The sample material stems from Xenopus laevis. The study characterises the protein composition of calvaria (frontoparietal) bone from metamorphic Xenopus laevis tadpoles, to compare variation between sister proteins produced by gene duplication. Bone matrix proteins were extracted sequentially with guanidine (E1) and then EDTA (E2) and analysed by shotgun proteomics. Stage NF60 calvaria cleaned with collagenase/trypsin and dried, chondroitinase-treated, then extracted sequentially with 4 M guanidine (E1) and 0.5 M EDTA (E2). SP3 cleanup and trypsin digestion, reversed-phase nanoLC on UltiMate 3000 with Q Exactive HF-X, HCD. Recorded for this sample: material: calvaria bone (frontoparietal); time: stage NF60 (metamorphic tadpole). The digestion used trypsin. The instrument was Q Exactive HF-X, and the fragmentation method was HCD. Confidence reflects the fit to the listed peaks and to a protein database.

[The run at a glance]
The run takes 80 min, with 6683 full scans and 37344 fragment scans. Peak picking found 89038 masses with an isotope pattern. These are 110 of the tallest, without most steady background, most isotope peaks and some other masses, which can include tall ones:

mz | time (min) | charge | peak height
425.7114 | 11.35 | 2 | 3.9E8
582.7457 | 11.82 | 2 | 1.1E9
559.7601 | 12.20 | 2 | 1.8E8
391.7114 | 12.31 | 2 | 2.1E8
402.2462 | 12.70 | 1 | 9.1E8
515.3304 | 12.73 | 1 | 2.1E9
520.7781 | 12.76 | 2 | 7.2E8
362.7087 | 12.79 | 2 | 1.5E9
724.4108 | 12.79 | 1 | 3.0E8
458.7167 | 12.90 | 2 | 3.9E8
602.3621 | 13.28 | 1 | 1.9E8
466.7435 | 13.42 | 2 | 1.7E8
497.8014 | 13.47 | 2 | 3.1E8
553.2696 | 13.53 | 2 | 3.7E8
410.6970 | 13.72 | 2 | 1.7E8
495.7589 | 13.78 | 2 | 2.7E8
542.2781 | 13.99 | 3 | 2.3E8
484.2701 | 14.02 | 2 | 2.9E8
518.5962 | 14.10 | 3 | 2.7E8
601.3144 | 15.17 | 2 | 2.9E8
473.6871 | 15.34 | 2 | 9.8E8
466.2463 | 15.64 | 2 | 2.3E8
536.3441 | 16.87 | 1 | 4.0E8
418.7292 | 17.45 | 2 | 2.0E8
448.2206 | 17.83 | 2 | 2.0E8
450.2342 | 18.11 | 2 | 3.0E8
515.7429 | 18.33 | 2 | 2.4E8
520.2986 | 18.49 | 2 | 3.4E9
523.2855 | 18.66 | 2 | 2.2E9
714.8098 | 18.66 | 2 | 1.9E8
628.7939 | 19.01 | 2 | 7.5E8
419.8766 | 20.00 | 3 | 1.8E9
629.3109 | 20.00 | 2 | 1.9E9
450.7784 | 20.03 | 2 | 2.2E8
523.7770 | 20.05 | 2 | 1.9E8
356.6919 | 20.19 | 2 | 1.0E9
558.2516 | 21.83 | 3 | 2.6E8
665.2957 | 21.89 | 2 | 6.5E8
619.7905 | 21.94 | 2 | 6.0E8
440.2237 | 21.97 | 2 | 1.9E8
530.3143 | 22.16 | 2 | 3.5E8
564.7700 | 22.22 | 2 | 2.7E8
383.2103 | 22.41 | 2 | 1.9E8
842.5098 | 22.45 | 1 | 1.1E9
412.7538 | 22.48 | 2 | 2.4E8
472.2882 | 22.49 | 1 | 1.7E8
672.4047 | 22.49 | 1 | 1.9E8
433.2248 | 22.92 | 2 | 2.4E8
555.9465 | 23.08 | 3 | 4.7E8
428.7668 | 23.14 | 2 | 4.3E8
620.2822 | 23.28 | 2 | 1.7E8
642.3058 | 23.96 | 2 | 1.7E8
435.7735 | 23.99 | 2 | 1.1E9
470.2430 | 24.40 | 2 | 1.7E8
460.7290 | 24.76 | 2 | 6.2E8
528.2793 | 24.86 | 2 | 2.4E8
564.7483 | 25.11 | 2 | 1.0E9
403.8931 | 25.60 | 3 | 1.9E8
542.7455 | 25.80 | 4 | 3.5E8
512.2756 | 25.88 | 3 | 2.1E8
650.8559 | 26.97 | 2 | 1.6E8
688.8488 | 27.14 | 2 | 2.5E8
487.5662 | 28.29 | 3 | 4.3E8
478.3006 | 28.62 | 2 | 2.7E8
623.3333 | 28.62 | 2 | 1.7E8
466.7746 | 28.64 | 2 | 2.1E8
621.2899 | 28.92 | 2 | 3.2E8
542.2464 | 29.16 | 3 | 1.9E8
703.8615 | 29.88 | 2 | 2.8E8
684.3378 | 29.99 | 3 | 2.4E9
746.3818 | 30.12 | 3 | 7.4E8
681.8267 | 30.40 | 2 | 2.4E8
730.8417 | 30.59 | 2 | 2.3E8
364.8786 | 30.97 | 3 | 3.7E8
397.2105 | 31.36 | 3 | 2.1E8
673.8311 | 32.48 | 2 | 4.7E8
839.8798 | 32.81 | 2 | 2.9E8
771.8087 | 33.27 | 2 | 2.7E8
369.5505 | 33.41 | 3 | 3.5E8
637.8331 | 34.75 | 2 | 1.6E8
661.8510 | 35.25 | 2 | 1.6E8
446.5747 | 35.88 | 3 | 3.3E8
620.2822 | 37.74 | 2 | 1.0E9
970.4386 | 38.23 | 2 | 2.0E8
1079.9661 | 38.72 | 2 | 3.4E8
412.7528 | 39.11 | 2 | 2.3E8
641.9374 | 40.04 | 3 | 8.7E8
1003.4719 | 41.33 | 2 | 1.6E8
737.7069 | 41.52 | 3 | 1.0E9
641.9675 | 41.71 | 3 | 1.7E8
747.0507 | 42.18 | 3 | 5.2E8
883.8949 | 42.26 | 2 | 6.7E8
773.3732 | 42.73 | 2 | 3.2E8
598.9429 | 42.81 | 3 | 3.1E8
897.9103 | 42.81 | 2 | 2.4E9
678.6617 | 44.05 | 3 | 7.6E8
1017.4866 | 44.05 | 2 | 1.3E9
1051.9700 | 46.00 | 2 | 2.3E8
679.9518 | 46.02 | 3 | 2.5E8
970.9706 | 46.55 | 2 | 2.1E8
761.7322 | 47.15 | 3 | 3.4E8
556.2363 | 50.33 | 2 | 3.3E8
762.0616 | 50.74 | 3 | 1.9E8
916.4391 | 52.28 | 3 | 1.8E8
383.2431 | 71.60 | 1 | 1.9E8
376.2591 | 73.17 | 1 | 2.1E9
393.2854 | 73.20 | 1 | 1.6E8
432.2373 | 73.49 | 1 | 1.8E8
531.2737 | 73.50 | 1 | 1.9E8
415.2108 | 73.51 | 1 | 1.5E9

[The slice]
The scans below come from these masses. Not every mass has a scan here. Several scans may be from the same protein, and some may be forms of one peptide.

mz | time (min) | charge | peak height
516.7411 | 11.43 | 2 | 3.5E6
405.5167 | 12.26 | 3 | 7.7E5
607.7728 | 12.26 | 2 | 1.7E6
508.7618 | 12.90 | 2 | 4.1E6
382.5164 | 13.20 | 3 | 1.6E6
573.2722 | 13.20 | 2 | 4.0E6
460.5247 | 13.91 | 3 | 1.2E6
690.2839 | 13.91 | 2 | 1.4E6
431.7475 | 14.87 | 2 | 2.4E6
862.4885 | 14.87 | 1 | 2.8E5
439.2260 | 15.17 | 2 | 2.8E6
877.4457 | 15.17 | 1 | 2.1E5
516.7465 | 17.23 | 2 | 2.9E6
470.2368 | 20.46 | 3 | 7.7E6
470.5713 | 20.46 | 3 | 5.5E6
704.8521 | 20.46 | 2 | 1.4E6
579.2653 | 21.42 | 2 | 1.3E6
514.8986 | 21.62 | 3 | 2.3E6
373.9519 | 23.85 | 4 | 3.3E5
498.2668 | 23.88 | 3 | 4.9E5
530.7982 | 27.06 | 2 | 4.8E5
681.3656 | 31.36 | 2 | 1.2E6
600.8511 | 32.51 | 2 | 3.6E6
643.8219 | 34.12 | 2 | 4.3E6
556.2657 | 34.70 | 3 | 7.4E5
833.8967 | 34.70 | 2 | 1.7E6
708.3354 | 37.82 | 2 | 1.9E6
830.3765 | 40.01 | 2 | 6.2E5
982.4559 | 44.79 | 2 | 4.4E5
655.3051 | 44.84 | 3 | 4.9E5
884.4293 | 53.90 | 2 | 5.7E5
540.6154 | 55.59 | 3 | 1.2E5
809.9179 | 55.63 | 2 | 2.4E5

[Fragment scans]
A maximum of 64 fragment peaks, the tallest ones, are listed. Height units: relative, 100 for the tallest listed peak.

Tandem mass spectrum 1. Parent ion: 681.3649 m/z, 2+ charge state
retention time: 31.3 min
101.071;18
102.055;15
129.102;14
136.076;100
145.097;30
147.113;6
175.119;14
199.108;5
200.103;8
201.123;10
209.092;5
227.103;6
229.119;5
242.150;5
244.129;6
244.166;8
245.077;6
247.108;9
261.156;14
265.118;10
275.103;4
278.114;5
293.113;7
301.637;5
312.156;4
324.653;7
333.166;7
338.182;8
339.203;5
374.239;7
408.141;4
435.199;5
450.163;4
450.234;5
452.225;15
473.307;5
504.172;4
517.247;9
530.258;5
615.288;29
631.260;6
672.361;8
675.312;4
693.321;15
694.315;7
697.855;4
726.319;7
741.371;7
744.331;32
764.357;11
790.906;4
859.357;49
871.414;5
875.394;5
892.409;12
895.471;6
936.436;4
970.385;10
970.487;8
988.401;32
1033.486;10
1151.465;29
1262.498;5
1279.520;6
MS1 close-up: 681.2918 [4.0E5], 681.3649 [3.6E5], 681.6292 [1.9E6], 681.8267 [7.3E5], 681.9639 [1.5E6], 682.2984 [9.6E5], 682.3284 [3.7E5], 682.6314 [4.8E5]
Peptide call: QPIQYC(+57.02)VVINK
How sure: 99%
Labelled peaks: a(1) (101.071) | y(1)-H2O (129.102) | Imm-Y (136.076) | y(1) (147.113) | b(2)-NH3 (209.092) | y(2)-NH3 (244.129) | y(2) (261.156) | b(3) (339.203) | y(3) (374.239) | b(4)-NH3 (450.234) | y(4) (473.307) | parent-H2O(2+) (672.361) | b(7)-H2O (871.414) | y(7) (895.471) | b(8)-H2O (970.487)

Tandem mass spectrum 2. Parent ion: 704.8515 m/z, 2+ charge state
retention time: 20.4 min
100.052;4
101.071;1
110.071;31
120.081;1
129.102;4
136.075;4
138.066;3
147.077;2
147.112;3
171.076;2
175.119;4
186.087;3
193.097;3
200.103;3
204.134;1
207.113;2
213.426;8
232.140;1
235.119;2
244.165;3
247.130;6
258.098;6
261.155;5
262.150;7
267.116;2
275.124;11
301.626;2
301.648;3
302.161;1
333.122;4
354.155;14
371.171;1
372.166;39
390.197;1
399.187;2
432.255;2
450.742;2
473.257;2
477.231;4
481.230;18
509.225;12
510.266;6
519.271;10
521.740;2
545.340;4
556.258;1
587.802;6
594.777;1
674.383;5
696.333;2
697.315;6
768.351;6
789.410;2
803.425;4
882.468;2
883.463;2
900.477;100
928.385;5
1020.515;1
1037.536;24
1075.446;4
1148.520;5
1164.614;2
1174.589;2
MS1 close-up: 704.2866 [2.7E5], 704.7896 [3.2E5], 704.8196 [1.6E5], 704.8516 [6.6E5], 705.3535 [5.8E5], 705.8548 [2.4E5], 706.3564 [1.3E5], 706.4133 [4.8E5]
Peptide call: SFHHPEELSIGR
How sure: 99%
Labelled peaks: Imm-H (110.071) | Imm-F (120.081) | y(1) (175.119) | a(2) (207.113) | y(2) (232.140) | int HP (235.119) | int HH-CO (247.130) | int HH (275.124) | b(3)-H2O (354.155) | b(3) (372.166) | y(4) (432.255) | y(8)(2+) (450.742) | a(4) (481.230) | b(4) (509.225) | y(9)-H2O(2+) (510.266) | y(9)(2+) (519.271) | y(5) (545.340) | int PEELS (556.258) | y(10)(2+) (587.802) | y(6) (674.383) | parent-NH3(2+) (696.333) | y(7) (803.425) | y(8)-H2O (882.468) | y(8) (900.477) | y(9)-NH3 (1020.515) | y(9) (1037.536) | y(10) (1174.589)

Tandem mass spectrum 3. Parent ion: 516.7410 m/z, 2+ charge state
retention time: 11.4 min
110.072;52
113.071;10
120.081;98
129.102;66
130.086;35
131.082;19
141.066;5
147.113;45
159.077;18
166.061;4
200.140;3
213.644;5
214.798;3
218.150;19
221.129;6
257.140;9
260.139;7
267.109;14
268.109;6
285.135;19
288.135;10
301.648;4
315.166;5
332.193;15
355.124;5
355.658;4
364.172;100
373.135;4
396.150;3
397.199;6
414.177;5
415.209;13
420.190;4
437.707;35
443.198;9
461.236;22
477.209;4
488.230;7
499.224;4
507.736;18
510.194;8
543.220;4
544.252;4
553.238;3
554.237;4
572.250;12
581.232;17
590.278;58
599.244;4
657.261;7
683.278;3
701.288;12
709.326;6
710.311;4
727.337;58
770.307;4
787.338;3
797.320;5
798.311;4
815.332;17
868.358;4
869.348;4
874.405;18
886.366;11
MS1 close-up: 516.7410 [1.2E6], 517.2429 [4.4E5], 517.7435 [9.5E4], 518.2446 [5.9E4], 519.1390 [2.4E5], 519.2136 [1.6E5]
Peptide call: GTFHEENAK
How sure: 99%
Labelled peaks: Imm-H (110.072) | Imm-F (120.081) | y(1)-H2O (129.102) | y(1)-NH3 (130.086) | a(2) (131.082) | b(2)-H2O (141.066) | y(1) (147.113) | b(2) (159.077) | y(2)-H2O (200.140) | y(2) (218.150) | int FH-CO (257.140) | int HE (267.109) | int FH (285.135) | b(3)-H2O (288.135) | y(3)-NH3 (315.166) | y(3) (332.193) | int EEN-H2O (355.124) | y(6)-NH3(2+) (355.658) | y(6)(2+) (364.172) | int EEN (373.135) | int HEE (396.150) | int FHE (414.177) | y(7)(2+) (437.707) | y(4) (461.236) | y(8)(2+) (488.230) | parent-H2O(2+) (507.736) | int HEEN (510.194) | int FHEE (543.220) | a(5) (544.252) | b(5)-H2O (554.237) | b(5) (572.250) | y(5) (590.278) | b(6)-H2O (683.278) | b(6) (701.288) | y(6)-H2O (709.326) | y(6)-NH3 (710.311) | y(6) (727.337) | a(7) (787.338) | b(7)-H2O (797.320) | b(7)-NH3 (798.311) | b(7) (815.332) | b(8)-H2O (868.358) | b(8)-NH3 (869.348) | y(7) (874.405) | b(8) (886.366)

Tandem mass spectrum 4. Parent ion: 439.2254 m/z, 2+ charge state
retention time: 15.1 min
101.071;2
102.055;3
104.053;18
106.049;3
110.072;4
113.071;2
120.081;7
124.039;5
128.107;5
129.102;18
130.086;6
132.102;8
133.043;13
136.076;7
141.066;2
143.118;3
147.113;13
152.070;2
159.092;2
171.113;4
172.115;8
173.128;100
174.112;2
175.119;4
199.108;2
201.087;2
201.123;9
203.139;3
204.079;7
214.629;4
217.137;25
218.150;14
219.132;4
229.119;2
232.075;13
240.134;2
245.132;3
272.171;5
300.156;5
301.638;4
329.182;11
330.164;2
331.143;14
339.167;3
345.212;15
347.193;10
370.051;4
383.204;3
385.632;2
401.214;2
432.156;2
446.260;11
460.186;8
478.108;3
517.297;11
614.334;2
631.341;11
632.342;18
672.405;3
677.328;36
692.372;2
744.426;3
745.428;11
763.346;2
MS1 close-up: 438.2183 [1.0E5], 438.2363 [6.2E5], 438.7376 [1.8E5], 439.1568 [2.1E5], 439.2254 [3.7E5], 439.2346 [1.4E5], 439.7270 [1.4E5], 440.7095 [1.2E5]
Peptide call: SIC(+57.02)AVEAK
How sure: 99%
Labelled peaks: Imm-E (102.055) | y(1)-H2O (129.102) | y(1)-NH3 (130.086) | Imm-C(cam) (133.043) | int AV-CO (143.118) | y(1) (147.113) | int AV (171.113) | a(2) (173.128) | int EA (201.087) | b(2) (201.123) | int C(+57.02)A-CO (204.079) | y(4)-H2O(2+) (214.629) | y(2) (218.150) | int VE (229.119) | int C(+57.02)A (232.075) | int AVE (300.156) | y(3)-H2O (329.182) | y(3)-NH3 (330.164) | int C(+57.02)AV (331.143) | y(6)(2+) (339.167) | y(3) (347.193) | y(4) (446.260) | int C(+57.02)AVE (460.186) | y(5) (517.297) | y(6) (677.328)

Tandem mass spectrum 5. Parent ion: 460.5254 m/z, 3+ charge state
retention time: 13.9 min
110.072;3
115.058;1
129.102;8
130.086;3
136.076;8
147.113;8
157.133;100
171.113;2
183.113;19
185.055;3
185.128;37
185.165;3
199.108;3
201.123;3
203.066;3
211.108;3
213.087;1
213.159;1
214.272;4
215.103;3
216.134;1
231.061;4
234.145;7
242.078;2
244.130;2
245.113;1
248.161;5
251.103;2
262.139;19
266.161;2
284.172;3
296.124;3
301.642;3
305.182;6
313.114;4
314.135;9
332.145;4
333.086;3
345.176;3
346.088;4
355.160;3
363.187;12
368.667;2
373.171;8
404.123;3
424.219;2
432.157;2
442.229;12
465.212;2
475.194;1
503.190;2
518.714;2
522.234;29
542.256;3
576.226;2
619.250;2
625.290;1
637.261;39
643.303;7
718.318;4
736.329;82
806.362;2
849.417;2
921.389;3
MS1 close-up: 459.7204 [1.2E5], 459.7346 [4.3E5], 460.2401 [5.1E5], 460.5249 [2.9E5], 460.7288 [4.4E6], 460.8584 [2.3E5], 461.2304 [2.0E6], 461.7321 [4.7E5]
Peptide call: EVDDDYTEEHK
How sure: 90%
Labelled peaks: Imm-H (110.072) | y(1)-H2O (129.102) | y(1)-NH3 (130.086) | Imm-Y (136.076) | y(1) (147.113) | a(2) (201.123) | b(2)-H2O (211.108) | y(2)-H2O (266.161) | y(2) (284.172) | y(8)(2+) (518.714) | y(4) (542.256) | y(9)(2+) (576.226) | y(5)-H2O (625.290) | y(5) (643.303) | y(6) (806.362) | y(7) (921.389)

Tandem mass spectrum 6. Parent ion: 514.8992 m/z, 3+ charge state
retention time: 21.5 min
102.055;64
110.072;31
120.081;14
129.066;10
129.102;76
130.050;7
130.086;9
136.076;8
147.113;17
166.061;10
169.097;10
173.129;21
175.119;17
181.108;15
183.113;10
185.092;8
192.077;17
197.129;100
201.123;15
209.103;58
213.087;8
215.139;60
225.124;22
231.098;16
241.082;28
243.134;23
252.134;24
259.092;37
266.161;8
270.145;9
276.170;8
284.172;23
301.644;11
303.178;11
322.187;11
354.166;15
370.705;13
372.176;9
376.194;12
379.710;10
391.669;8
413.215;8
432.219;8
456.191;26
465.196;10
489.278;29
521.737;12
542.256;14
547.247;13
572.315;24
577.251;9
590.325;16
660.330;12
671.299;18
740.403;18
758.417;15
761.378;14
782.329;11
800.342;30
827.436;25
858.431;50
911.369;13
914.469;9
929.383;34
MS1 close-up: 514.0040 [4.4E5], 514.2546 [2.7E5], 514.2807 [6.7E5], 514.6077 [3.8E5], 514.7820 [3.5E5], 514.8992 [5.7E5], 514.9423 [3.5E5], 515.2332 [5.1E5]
Peptide call: ELEEIEEEEEHK
How sure: 99%
Labelled peaks: a(1) (102.055) | Imm-H (110.072) | y(1)-H2O (129.102) | y(1)-NH3 (130.086) | y(1) (147.113) | a(2) (215.139) | b(2)-H2O (225.124) | b(2) (243.134) | y(2)-H2O (266.161) | y(2) (284.172) | b(3)-H2O (354.166) | b(3) (372.176) | y(6)-H2O(2+) (391.669) | y(3) (413.215) | y(7)-H2O(2+) (456.191) | y(7)(2+) (465.196) | y(8)(2+) (521.737) | y(4) (542.256) | y(9)-H2O(2+) (577.251) | y(5) (671.299) | y(6)-H2O (782.329) | y(6) (800.342) | y(7)-H2O (911.369) | y(7) (929.383)
Probable second peptide in the scan: AHISFKPTLDEQR/3 at m/z 514.61, with y(1) (175.119) | b(2) (209.103) | y(2) (303.178) | b(3) (322.187) | y(3) (432.219) | y(4) (547.247) | y(5) (660.330) | y(6) (761.378) | y(7) (858.431)

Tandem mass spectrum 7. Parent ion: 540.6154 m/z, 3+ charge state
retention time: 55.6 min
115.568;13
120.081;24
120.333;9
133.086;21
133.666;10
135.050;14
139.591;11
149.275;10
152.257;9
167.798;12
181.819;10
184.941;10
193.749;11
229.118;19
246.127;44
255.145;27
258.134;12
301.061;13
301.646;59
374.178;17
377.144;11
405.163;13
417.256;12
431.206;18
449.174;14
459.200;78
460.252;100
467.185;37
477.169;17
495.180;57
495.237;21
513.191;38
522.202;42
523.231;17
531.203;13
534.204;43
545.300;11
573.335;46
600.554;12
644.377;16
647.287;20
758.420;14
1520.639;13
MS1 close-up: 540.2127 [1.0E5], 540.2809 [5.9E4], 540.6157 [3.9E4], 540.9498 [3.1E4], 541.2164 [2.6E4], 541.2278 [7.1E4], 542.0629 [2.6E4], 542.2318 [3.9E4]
Peptide call: C(+57.02)IMEILTNAISTPR at M+1
How sure: 98%
Labelled peaks: a(2) (246.127) | y(2)-NH3 (255.145) | b(3) (405.163) | y(4) (460.252) | b(4) (534.204) | y(5) (573.335) | y(6) (644.377) | b(5) (647.287) | y(7) (758.420)

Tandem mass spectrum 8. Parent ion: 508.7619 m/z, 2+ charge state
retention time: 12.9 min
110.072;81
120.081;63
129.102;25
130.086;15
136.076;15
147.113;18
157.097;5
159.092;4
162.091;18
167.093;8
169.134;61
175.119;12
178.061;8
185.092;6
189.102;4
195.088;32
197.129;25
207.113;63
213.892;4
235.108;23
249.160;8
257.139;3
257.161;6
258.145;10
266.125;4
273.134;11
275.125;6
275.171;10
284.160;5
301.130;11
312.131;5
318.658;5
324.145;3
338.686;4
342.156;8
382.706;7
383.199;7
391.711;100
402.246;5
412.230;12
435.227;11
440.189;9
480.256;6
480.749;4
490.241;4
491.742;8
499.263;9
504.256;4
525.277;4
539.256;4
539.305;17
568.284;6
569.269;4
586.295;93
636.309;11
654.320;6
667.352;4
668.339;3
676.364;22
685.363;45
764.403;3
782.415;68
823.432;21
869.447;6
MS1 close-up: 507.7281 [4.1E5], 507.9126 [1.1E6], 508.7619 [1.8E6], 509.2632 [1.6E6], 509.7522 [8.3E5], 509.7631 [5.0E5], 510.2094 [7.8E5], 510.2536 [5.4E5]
Peptide call: FSPVSSHQK
How sure: 99%
Labelled peaks: Imm-H (110.072) | Imm-F (120.081) | y(1)-H2O (129.102) | y(1)-NH3 (130.086) | y(1) (147.113) | int SP-CO (157.097) | int PV-CO (169.134) | int SP (185.092) | int PV (197.129) | a(2) (207.113) | b(2) (235.108) | y(2)-H2O (257.161) | y(2)-NH3 (258.145) | int HQ (266.125) | y(2) (275.171) | int SPV (284.160) | int SSH (312.131) | y(7)-H2O(2+) (382.706) | y(7)-NH3(2+) (383.199) | y(7)(2+) (391.711) | y(3) (412.230) | y(8)(2+) (435.227) | int SSHQ (440.189) | y(4) (499.263) | y(5)-H2O (568.284) | y(5)-NH3 (569.269) | y(5) (586.295) | int PVSSHQ (636.309) | y(6)-H2O (667.352) | y(6)-NH3 (668.339) | y(6) (685.363) | y(7)-H2O (764.403) | y(7) (782.415) | y(8) (869.447)

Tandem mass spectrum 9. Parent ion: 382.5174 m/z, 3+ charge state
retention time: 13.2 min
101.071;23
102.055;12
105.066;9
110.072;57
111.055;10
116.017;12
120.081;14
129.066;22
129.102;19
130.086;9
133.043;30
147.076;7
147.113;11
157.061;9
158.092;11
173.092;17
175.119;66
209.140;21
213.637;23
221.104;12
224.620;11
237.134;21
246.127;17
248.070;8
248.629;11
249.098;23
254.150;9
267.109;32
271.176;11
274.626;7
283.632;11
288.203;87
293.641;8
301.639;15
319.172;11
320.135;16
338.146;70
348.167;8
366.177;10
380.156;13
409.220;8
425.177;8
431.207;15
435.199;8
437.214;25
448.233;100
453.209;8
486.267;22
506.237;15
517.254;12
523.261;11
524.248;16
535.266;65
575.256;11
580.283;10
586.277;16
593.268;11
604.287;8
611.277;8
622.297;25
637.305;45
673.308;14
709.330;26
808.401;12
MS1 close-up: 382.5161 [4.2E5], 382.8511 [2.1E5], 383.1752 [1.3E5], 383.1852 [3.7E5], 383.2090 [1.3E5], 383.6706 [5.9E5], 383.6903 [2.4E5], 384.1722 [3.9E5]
Peptide call: AEHVSSSC(+57.02)LR
How sure: 99%
Labelled peaks: Imm-E (102.055) | Imm-H (110.072) | Imm-C(cam) (133.043) | y(1)-NH3 (158.092) | a(2) (173.092) | y(1) (175.119) | int HV-CO (209.140) | y(3)(2+) (224.620) | int HV (237.134) | int SC(+57.02) (248.070) | int EH-H2O (249.098) | int EH (267.109) | y(2)-NH3 (271.176) | y(2) (288.203) | b(3)-H2O (320.135) | b(3) (338.146) | int EHV-H2O (348.167) | int EHV (366.177) | a(4) (409.220) | y(3)-NH3 (431.207) | b(4) (437.214) | y(3) (448.233) | int EHVS (453.209) | b(5)-H2O (506.237) | y(4)-H2O (517.254) | b(5) (524.248) | y(4) (535.266) | b(6)-H2O (593.268) | y(5)-H2O (604.287) | b(6) (611.277) | y(5) (622.297) | y(6) (709.330) | y(7) (808.401)

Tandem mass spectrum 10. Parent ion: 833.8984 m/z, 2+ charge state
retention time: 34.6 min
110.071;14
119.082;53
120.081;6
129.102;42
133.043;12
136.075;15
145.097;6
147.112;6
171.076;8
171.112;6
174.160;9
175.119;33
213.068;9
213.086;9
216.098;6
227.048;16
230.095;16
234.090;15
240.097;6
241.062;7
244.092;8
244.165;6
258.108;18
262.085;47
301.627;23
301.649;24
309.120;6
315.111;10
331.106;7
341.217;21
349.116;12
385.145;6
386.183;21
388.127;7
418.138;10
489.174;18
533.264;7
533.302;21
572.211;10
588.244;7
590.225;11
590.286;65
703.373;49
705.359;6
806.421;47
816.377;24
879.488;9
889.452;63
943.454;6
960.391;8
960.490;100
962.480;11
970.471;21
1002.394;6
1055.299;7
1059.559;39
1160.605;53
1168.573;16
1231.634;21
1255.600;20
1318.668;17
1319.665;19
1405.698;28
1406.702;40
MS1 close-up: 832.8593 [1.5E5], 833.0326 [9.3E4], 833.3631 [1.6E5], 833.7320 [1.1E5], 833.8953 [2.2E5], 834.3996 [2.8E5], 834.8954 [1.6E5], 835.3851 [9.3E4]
Peptide call: TC(+57.02)SSATVAWLGTQER
How sure: 99%
Labelled peaks: Imm-C(cam) (133.043) | int VA (171.112) | y(1) (175.119) | a(2) (234.090) | int QE-H2O (240.097) | int QE (258.108) | b(2) (262.085) | b(3)-H2O (331.106) | b(3) (349.116) | b(4)-H2O (418.138) | b(5)-H2O (489.174) | y(4) (533.264) | b(6)-H2O (590.225) | y(5) (590.286) | y(6) (703.373) | y(7) (889.452) | y(8)-NH3 (943.454) | y(8) (960.490) | y(9) (1059.559) | y(10) (1160.605) | y(11) (1231.634) | y(12) (1318.668) | y(12) 13C (1319.665) | y(13) (1405.698) | y(13) 13C (1406.702)

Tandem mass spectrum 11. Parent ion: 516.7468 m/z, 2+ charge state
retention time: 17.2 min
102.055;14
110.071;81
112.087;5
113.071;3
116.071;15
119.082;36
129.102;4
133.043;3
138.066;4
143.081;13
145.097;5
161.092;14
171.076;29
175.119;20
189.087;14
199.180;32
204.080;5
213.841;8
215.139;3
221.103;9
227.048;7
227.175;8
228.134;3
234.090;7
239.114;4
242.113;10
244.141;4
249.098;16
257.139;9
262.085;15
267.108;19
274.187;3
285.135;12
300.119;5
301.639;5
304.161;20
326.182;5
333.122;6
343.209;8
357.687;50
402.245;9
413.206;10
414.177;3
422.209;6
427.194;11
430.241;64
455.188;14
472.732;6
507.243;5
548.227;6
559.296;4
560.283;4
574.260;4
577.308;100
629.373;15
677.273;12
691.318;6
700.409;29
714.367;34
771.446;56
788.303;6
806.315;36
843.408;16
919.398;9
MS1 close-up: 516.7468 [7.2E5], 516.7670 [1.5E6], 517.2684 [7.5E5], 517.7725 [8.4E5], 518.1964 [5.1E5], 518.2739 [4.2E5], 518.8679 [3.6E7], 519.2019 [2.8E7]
Peptide call: LLEEEDER
How sure: 90%
Labelled peaks: Imm-E (102.055) | Imm-R-NH3 (112.087) | y(1) (175.119) | a(2) (199.180) | b(2) (227.175) | y(2) (304.161) | y(4) (548.227) | y(5) (677.273) | y(6)-H2O (788.303) | y(6) (806.315) | y(7) (919.398)

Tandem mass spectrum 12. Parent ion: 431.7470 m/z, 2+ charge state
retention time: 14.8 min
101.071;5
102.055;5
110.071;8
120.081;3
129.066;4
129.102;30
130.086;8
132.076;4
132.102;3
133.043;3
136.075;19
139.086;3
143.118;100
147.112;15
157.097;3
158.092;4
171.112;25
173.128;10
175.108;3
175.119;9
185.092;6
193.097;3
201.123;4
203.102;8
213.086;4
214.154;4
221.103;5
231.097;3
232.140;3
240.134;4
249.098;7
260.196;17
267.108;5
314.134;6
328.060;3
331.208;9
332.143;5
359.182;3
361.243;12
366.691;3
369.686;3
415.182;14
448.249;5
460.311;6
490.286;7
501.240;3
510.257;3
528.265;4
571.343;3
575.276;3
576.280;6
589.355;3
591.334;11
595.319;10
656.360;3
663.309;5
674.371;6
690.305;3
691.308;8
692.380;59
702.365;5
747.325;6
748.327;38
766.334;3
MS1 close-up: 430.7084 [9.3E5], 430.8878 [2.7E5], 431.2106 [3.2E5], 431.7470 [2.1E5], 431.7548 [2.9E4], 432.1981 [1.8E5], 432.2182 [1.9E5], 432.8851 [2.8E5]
Peptide call: AVTTETIK
How sure: 99%
Labelled peaks: Imm-E (102.055) | y(1)-H2O (129.102) | y(1)-NH3 (130.086) | a(2) (143.118) | y(1) (147.112) | b(2) (171.112) | int VT-CO (173.128) | int TT-CO (175.108) | int TT-H2O (185.092) | int VT (201.123) | int TT (203.102) | int TE-H2O (213.086) | int TE (231.097) | y(2) (260.196) | int TTE-H2O (314.134) | int TTE (332.143) | y(3) (361.243) | y(4) (490.286) | y(5) (591.334) | y(6)-H2O (674.371) | y(6) (692.380)

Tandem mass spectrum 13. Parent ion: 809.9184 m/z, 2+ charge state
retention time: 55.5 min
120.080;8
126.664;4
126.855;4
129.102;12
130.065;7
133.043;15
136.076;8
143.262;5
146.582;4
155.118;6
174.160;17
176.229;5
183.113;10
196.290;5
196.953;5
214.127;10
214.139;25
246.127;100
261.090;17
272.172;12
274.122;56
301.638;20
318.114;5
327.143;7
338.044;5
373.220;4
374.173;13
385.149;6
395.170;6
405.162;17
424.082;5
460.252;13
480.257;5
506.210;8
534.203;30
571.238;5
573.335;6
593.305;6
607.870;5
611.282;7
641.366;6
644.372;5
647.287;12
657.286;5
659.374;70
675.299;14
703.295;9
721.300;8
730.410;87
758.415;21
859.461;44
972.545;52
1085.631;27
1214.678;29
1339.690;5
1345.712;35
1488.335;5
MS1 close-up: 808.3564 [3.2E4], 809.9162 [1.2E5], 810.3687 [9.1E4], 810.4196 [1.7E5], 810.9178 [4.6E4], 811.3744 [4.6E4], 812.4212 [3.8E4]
Peptide call: C(+57.02)IMEILTNAISTPR
How sure: 65%
Alternative assignments: C(+57.02)IMEILTNALSTPR (30%)
Labelled peaks for the first candidate: a(1) (133.043) | a(2) (246.127) | int ME (261.090) | y(2) (272.172) | b(2) (274.122) | y(3) (373.220) | int IME (374.173) | b(3) (405.162) | y(4) (460.252) | a(4) (506.210) | b(4) (534.203) | y(5) (573.335) | y(6) (644.372) | b(5) (647.287) | y(7) (758.415) | y(8) (859.461) | y(9) (972.545) | y(10) (1085.631) | y(11) (1214.678) | y(12) (1345.712)

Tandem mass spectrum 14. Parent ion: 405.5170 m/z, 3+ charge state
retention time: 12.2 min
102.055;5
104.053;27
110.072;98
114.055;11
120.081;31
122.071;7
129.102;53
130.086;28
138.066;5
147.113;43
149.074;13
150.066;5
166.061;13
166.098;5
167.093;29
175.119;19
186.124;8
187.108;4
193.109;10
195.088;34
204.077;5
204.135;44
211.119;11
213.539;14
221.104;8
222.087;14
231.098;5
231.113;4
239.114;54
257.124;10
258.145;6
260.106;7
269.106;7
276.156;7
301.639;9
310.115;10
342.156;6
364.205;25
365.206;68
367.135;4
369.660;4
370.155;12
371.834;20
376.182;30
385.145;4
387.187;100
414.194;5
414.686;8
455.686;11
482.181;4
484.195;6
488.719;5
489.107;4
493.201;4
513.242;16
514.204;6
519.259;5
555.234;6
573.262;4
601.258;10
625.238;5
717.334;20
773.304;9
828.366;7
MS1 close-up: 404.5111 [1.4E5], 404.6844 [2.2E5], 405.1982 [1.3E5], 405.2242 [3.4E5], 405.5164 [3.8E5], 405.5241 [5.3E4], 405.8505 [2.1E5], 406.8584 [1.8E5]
Peptide call: THMQGFHGDGK
How sure: 99%
Labelled peaks: Imm-M (104.053) | Imm-H (110.072) | Imm-F (120.081) | y(1)-H2O (129.102) | y(1)-NH3 (130.086) | y(1) (147.113) | int HG-CO (167.093) | y(2)-H2O (186.124) | y(2)-NH3 (187.108) | int HG (195.088) | y(2) (204.135) | a(2) (211.119) | b(2)-H2O (221.104) | b(2) (239.114) | y(5)(2+) (257.124) | int MQ (260.106) | int HM (269.106) | int HGD (310.115) | a(3) (342.156) | int HGDG (367.135) | b(3) (370.155) | y(10)(3+) (371.834) | y(4) (376.182) | y(8)-H2O(2+) (414.194) | y(8)-NH3(2+) (414.686) | y(9)(2+) (488.719) | y(5) (513.242) | b(5) (555.234) | y(7) (717.334) | y(8)-NH3 (828.366)

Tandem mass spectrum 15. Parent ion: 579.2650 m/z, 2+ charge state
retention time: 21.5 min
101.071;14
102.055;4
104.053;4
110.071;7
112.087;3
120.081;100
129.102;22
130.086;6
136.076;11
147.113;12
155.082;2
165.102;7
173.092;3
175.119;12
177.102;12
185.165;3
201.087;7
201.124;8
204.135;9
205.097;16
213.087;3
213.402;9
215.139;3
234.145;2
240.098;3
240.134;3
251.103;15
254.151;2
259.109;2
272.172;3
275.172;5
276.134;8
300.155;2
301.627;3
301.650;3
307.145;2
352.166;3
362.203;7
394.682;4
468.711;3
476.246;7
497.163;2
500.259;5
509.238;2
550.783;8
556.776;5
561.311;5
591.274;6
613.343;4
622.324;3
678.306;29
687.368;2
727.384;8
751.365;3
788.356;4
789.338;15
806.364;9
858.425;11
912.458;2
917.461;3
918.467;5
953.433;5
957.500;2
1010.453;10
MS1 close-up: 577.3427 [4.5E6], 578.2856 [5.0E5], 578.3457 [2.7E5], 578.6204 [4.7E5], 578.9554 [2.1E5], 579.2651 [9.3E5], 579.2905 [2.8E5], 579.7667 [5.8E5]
Peptide call: FGFQSDNSAGK
How sure: 99%
Labelled peaks: Imm-Q (101.071) | Imm-F (120.081) | y(1)-H2O (129.102) | y(1)-NH3 (130.086) | y(1) (147.113) | a(2) (177.102) | y(2) (204.135) | b(2) (205.097) | y(3) (275.172) | int FQ (276.134) | b(3) (352.166) | y(4) (362.203) | y(8)-H2O(2+) (394.682) | y(9)-NH3(2+) (468.711) | y(5) (476.246) | y(6) (591.274) | y(7) (678.306) | y(8)-H2O (788.356) | y(8)-NH3 (789.338) | y(8) (806.364) | y(9) (953.433) | y(10) (1010.453)

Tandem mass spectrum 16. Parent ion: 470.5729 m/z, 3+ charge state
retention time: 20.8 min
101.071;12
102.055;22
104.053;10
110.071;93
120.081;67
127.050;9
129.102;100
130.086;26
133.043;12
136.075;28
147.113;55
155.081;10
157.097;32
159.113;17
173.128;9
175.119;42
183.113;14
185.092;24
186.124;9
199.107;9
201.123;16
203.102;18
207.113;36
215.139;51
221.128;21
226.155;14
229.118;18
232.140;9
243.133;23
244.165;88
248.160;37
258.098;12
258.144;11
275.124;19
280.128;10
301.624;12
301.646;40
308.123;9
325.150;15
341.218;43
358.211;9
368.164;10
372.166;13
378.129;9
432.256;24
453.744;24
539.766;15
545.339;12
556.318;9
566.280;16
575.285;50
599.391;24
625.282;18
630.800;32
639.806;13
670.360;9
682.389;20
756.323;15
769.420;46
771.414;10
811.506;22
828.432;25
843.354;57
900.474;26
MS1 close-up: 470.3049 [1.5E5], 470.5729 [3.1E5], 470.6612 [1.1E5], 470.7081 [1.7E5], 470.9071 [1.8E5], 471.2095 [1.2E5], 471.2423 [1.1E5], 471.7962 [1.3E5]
Peptide call: SFHHPEELSIGR at M+1
How sure: 80%
Labelled peaks: Imm-E (102.055) | Imm-H (110.071) | Imm-F (120.081) | y(1) (175.119) | a(2) (207.113) | y(2) (232.140) | int SIG (258.144) | b(6)(2+) (368.164) | b(3) (372.166) | y(4) (432.256) | y(5) (545.339) | y(8) (900.474)

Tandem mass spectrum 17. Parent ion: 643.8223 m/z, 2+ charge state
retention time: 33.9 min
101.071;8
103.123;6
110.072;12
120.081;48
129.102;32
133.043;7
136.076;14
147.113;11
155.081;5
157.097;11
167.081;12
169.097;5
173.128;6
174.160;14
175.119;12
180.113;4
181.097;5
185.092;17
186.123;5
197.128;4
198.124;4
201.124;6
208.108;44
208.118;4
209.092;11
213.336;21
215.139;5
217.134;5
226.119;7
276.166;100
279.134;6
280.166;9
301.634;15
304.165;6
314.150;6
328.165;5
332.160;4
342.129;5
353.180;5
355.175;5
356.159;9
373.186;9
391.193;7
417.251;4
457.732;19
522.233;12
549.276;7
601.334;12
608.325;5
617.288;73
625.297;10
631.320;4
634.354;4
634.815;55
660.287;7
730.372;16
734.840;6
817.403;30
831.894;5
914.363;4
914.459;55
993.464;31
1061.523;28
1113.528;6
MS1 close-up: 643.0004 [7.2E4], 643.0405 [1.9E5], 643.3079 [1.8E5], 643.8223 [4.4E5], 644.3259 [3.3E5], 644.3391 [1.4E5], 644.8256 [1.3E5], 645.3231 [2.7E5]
Peptide call: QPFPSLPEDTR
How sure: 99%
Labelled peaks: a(1) (101.071) | Imm-F (120.081) | int PS-CO (157.097) | int PS-H2O (167.081) | int SL-CO (173.128) | y(1) (175.119) | int PS (185.092) | a(2) (198.124) | int SL (201.124) | b(2)-H2O (208.108) | b(2)-NH3 (209.092) | b(2) (226.119) | y(2) (276.166) | int FPS-H2O (314.150) | int FPS (332.160) | int PED (342.129) | b(3)-H2O (355.175) | b(3)-NH3 (356.159) | b(3) (373.186) | y(3) (391.193) | y(8)(2+) (457.732) | y(5) (617.288) | parent-H2O(2+) (634.815) | y(6) (730.372) | y(7) (817.403) | y(8) (914.459) | b(9)-H2O (993.464) | y(9) (1061.523)

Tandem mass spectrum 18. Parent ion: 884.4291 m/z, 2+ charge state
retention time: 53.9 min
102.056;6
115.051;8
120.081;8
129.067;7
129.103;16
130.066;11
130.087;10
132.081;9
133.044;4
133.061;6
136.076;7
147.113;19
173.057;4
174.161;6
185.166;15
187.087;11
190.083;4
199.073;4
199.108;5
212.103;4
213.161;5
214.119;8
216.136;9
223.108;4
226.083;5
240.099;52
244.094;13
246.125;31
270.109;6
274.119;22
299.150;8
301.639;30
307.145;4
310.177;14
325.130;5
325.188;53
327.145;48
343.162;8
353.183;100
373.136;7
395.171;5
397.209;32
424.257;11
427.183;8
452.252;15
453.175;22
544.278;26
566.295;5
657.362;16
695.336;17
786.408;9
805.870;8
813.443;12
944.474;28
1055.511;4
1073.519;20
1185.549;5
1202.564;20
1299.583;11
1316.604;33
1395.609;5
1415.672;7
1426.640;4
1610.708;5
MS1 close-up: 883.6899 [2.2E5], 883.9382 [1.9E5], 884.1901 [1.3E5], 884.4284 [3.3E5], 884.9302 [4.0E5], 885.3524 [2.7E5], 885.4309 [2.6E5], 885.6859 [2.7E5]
Peptide call: (-17.03)-QQIVNEEGTELFSYK
How sure: 99%
Labelled peaks: Imm-E (102.056) | Imm-F (120.081) | y(1)-H2O (129.103) | y(1)-NH3 (130.087) | Imm-Y (136.076) | y(1) (147.113) | int IV-CO (185.166) | a(2) (212.103) | int IV (213.161) | int VN (214.119) | int NE-H2O (226.083) | b(2) (240.099) | int NE (244.094) | y(2) (310.177) | a(3) (325.188) | int VNE (343.162) | b(3) (353.183) | int NEE (373.136) | y(3) (397.209) | a(4) (424.257) | b(4) (452.252) | y(4) (544.278) | b(5) (566.295) | y(5) (657.362) | b(6) (695.336) | y(6) (786.408) | y(8) (944.474) | y(9)-H2O (1055.511) | y(9) (1073.519) | y(10) (1202.564) | y(11)-NH3 (1299.583) | y(11) (1316.604) | y(12) (1415.672)

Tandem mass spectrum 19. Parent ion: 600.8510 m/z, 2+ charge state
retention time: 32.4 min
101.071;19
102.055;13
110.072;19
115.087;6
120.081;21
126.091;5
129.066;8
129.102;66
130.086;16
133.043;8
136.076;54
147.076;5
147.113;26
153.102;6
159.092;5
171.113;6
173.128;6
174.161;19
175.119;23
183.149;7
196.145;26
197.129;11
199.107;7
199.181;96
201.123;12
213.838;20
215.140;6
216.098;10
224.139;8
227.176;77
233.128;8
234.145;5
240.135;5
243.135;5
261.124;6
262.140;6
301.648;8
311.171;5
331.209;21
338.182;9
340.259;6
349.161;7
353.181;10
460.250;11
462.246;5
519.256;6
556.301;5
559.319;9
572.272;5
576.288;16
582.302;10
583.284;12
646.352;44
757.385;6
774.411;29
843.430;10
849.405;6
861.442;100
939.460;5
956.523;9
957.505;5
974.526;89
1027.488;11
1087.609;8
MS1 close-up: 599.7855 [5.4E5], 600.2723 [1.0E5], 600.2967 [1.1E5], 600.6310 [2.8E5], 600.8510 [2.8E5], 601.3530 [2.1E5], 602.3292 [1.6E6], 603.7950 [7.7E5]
Peptide call: LLLSQSVEGVR
How sure: 99%
Labelled peaks: Imm-Q (101.071) | Imm-E (102.055) | int LS-CO (173.128) | y(1) (175.119) | a(2) (199.181) | int LS (201.123) | int SQ (216.098) | b(2) (227.176) | y(3) (331.209) | b(3) (340.259) | y(4) (460.250) | y(5) (559.319) | y(6) (646.352) | y(7)-NH3 (757.385) | y(7) (774.411) | y(8)-H2O (843.430) | y(8) (861.442) | y(9)-H2O (956.523) | y(9)-NH3 (957.505) | y(9) (974.526) | y(10) (1087.609)

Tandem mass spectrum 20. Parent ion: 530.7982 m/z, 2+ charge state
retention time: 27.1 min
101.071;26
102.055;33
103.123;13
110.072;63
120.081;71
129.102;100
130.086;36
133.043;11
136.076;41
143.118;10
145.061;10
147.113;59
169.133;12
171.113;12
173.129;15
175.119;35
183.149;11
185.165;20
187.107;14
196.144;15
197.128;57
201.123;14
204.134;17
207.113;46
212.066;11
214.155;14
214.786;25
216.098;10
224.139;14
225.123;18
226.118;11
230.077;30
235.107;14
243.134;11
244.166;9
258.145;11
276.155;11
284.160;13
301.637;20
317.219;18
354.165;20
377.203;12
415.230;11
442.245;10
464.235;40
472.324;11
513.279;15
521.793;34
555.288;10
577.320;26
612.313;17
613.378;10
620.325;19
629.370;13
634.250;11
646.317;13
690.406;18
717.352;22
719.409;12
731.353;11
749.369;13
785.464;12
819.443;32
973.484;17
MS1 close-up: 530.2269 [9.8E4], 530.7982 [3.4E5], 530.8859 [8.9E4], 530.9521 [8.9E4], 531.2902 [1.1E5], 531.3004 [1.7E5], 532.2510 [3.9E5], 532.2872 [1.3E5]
Peptide call: QLELISTEK
How sure: 99%
Labelled peaks: a(1) (101.071) | Imm-E (102.055) | y(1)-H2O (129.102) | y(1)-NH3 (130.086) | y(1) (147.113) | a(2) (214.155) | b(2)-H2O (224.139) | b(2)-NH3 (225.123) | y(2)-H2O (258.145) | y(2) (276.155) | b(3)-NH3 (354.165) | y(3) (377.203) | y(4) (464.235) | parent-H2O(2+) (521.793) | y(5) (577.320) | y(6) (690.406) | y(7) (819.443)

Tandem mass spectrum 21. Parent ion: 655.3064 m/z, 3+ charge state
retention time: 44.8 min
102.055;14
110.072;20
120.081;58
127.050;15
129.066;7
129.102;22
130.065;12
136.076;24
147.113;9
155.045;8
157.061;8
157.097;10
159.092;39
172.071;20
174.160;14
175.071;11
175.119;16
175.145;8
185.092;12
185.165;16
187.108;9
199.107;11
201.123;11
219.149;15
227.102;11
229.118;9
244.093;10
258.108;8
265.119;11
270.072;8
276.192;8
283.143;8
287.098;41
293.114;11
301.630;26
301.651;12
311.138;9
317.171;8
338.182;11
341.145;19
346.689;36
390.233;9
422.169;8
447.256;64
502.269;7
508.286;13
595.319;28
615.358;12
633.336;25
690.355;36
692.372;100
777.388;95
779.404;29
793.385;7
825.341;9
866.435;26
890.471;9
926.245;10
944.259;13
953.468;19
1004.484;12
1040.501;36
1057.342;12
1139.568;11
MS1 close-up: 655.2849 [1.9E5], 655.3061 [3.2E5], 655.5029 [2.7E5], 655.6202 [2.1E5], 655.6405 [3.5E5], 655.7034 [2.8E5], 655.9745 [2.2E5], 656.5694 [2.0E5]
Peptide call: GNDVEYFVSSSSPSGLYR
How sure: 99%
Labelled peaks: Imm-E (102.055) | Imm-F (120.081) | Imm-Y (136.076) | b(2)-NH3 (155.045) | int SS-H2O (157.061) | int SP-CO (157.097) | b(2) (172.071) | int SS (175.071) | y(1) (175.119) | int SP (185.092) | int VS (187.108) | int VE-CO (201.123) | int VE (229.118) | int EY-CO (265.119) | b(3)-NH3 (270.072) | int YF-CO (283.143) | b(3) (287.098) | int EY (293.114) | int YF (311.138) | y(2) (338.182) | y(6)(2+) (346.689) | y(4) (508.286) | y(5) (595.319) | y(6) (692.372) | y(7) (779.404) | b(7) (825.341) | y(8) (866.435) | y(9) (953.468) | y(10) (1040.501) | y(11) (1139.568)

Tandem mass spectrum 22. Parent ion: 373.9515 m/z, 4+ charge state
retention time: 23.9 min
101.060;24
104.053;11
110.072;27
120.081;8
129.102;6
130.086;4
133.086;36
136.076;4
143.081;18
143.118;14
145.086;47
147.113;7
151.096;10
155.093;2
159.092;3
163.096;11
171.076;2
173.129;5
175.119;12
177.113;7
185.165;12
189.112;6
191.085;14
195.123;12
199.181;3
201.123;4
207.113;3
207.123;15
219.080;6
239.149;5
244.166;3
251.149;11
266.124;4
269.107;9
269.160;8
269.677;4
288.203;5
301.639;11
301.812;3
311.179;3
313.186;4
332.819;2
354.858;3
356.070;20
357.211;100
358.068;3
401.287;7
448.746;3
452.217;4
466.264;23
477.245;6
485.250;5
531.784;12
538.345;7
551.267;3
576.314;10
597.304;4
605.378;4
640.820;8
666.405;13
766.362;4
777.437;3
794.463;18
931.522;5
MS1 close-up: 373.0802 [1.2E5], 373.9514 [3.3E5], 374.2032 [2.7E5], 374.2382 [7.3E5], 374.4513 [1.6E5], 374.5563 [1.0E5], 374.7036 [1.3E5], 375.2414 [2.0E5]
Peptide call: VLSMMHQQHLLR
How sure: 99%
Labelled peaks: Imm-M (104.053) | Imm-H (110.072) | y(1) (175.119) | a(2) (185.165) | y(4)(2+) (269.677) | y(2) (288.203) | y(7)(3+) (311.179) | y(8)(3+) (354.858) | y(3) (401.287) | y(7)(2+) (466.264) | y(8)(2+) (531.784) | y(4) (538.345) | y(9)(2+) (597.304) | y(10)(2+) (640.820) | y(5) (666.405) | y(6)-NH3 (777.437) | y(6) (794.463) | y(7) (931.522)

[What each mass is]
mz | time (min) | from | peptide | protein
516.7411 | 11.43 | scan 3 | GTFHEENAK | Chromogranin-A isoform X1 (A0A8J0TBN6)
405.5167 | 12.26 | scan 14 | THMQGFHGDGK | Chromogranin-A isoform X1 (A0A8J0TBN6)
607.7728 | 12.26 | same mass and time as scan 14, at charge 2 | THMQGFHGDGK | Chromogranin-A isoform X1 (A0A8J0TBN6)
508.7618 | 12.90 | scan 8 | FSPVSSHQK | ndnf
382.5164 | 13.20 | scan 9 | AEHVSSSC(+57.02)LR | Chromogranin-A isoform X1 (A0A8J0TBN6)
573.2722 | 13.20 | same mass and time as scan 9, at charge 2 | AEHVSSSC(+57.02)LR | Chromogranin-A isoform X1 (A0A8J0TBN6)
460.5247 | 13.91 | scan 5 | EVDDDYTEEHK | ndnf
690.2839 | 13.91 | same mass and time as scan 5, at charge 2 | EVDDDYTEEHK | ndnf
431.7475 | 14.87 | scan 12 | AVTTETIK | ndnf
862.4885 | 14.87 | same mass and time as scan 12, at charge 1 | AVTTETIK | ndnf
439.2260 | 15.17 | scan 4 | SIC(+57.02)AVEAK | ndnf
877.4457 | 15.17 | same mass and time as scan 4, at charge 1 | SIC(+57.02)AVEAK | ndnf
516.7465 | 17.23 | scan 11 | LLEEEDER | Chromogranin-A isoform X1 (A0A8J0TBN6)
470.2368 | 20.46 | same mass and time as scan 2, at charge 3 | SFHHPEELSIGR | Chromogranin-A isoform X1 (A0A8J0TBN6)
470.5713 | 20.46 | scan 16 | SFHHPEELSIGR at M+1 (uncertain) | Chromogranin-A isoform X1 (A0A8J0TBN6), if the peptide is right
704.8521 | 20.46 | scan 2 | SFHHPEELSIGR | Chromogranin-A isoform X1 (A0A8J0TBN6)
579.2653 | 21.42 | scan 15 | FGFQSDNSAGK | ndnf
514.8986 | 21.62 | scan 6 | ELEEIEEEEEHK | Chromogranin-A isoform X1 (A0A8J0TBN6)
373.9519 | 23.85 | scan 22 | VLSMMHQQHLLR | Chromogranin-A isoform X1 (A0A8J0TBN6)
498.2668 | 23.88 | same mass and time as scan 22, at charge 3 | VLSMMHQQHLLR | Chromogranin-A isoform X1 (A0A8J0TBN6)
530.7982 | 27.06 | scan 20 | QLELISTEK | ndnf
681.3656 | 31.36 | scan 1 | QPIQYC(+57.02)VVINK | ndnf
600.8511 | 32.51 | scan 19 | LLLSQSVEGVR | ndnf
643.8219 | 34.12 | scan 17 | QPFPSLPEDTR | ndnf
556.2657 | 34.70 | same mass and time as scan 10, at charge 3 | TC(+57.02)SSATVAWLGTQER | ndnf
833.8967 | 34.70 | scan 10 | TC(+57.02)SSATVAWLGTQER | ndnf
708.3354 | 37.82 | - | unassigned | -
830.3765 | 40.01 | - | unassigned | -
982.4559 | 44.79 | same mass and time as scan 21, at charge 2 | GNDVEYFVSSSSPSGLYR | a variant or close relative of ndnf
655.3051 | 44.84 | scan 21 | GNDVEYFVSSSSPSGLYR | a variant or close relative of ndnf
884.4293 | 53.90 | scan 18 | (-17.03)-QQIVNEEGTELFSYK | ndnf
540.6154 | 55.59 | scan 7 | C(+57.02)IMEILTNAISTPR at M+1 | Chromogranin-A isoform X1 (A0A8J0TBN6)
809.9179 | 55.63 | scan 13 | C(+57.02)IMEILTNAISTPR (I or L uncertain) | Chromogranin-A isoform X1 (A0A8J0TBN6)

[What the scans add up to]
- Scans 1, 4, 5, 8, 10, 12, 15, 17, 18, 19, 20 and 21: 12 peptides of Protein NDNF (ndnf, Q6GNK9) or of its close relatives.
- Scans 2, 3, 6, 7, 9, 11, 13, 14 and 22: 8 peptides of Chromogranin-A isoform X1 (LOC108698650, A0A8J0TBN6). These scans cover residues 35-58, 66-77, 149-157, 159-166, 267-277, 291-302 and 325-336 of its 362 residues. Scan 16 may belong here too.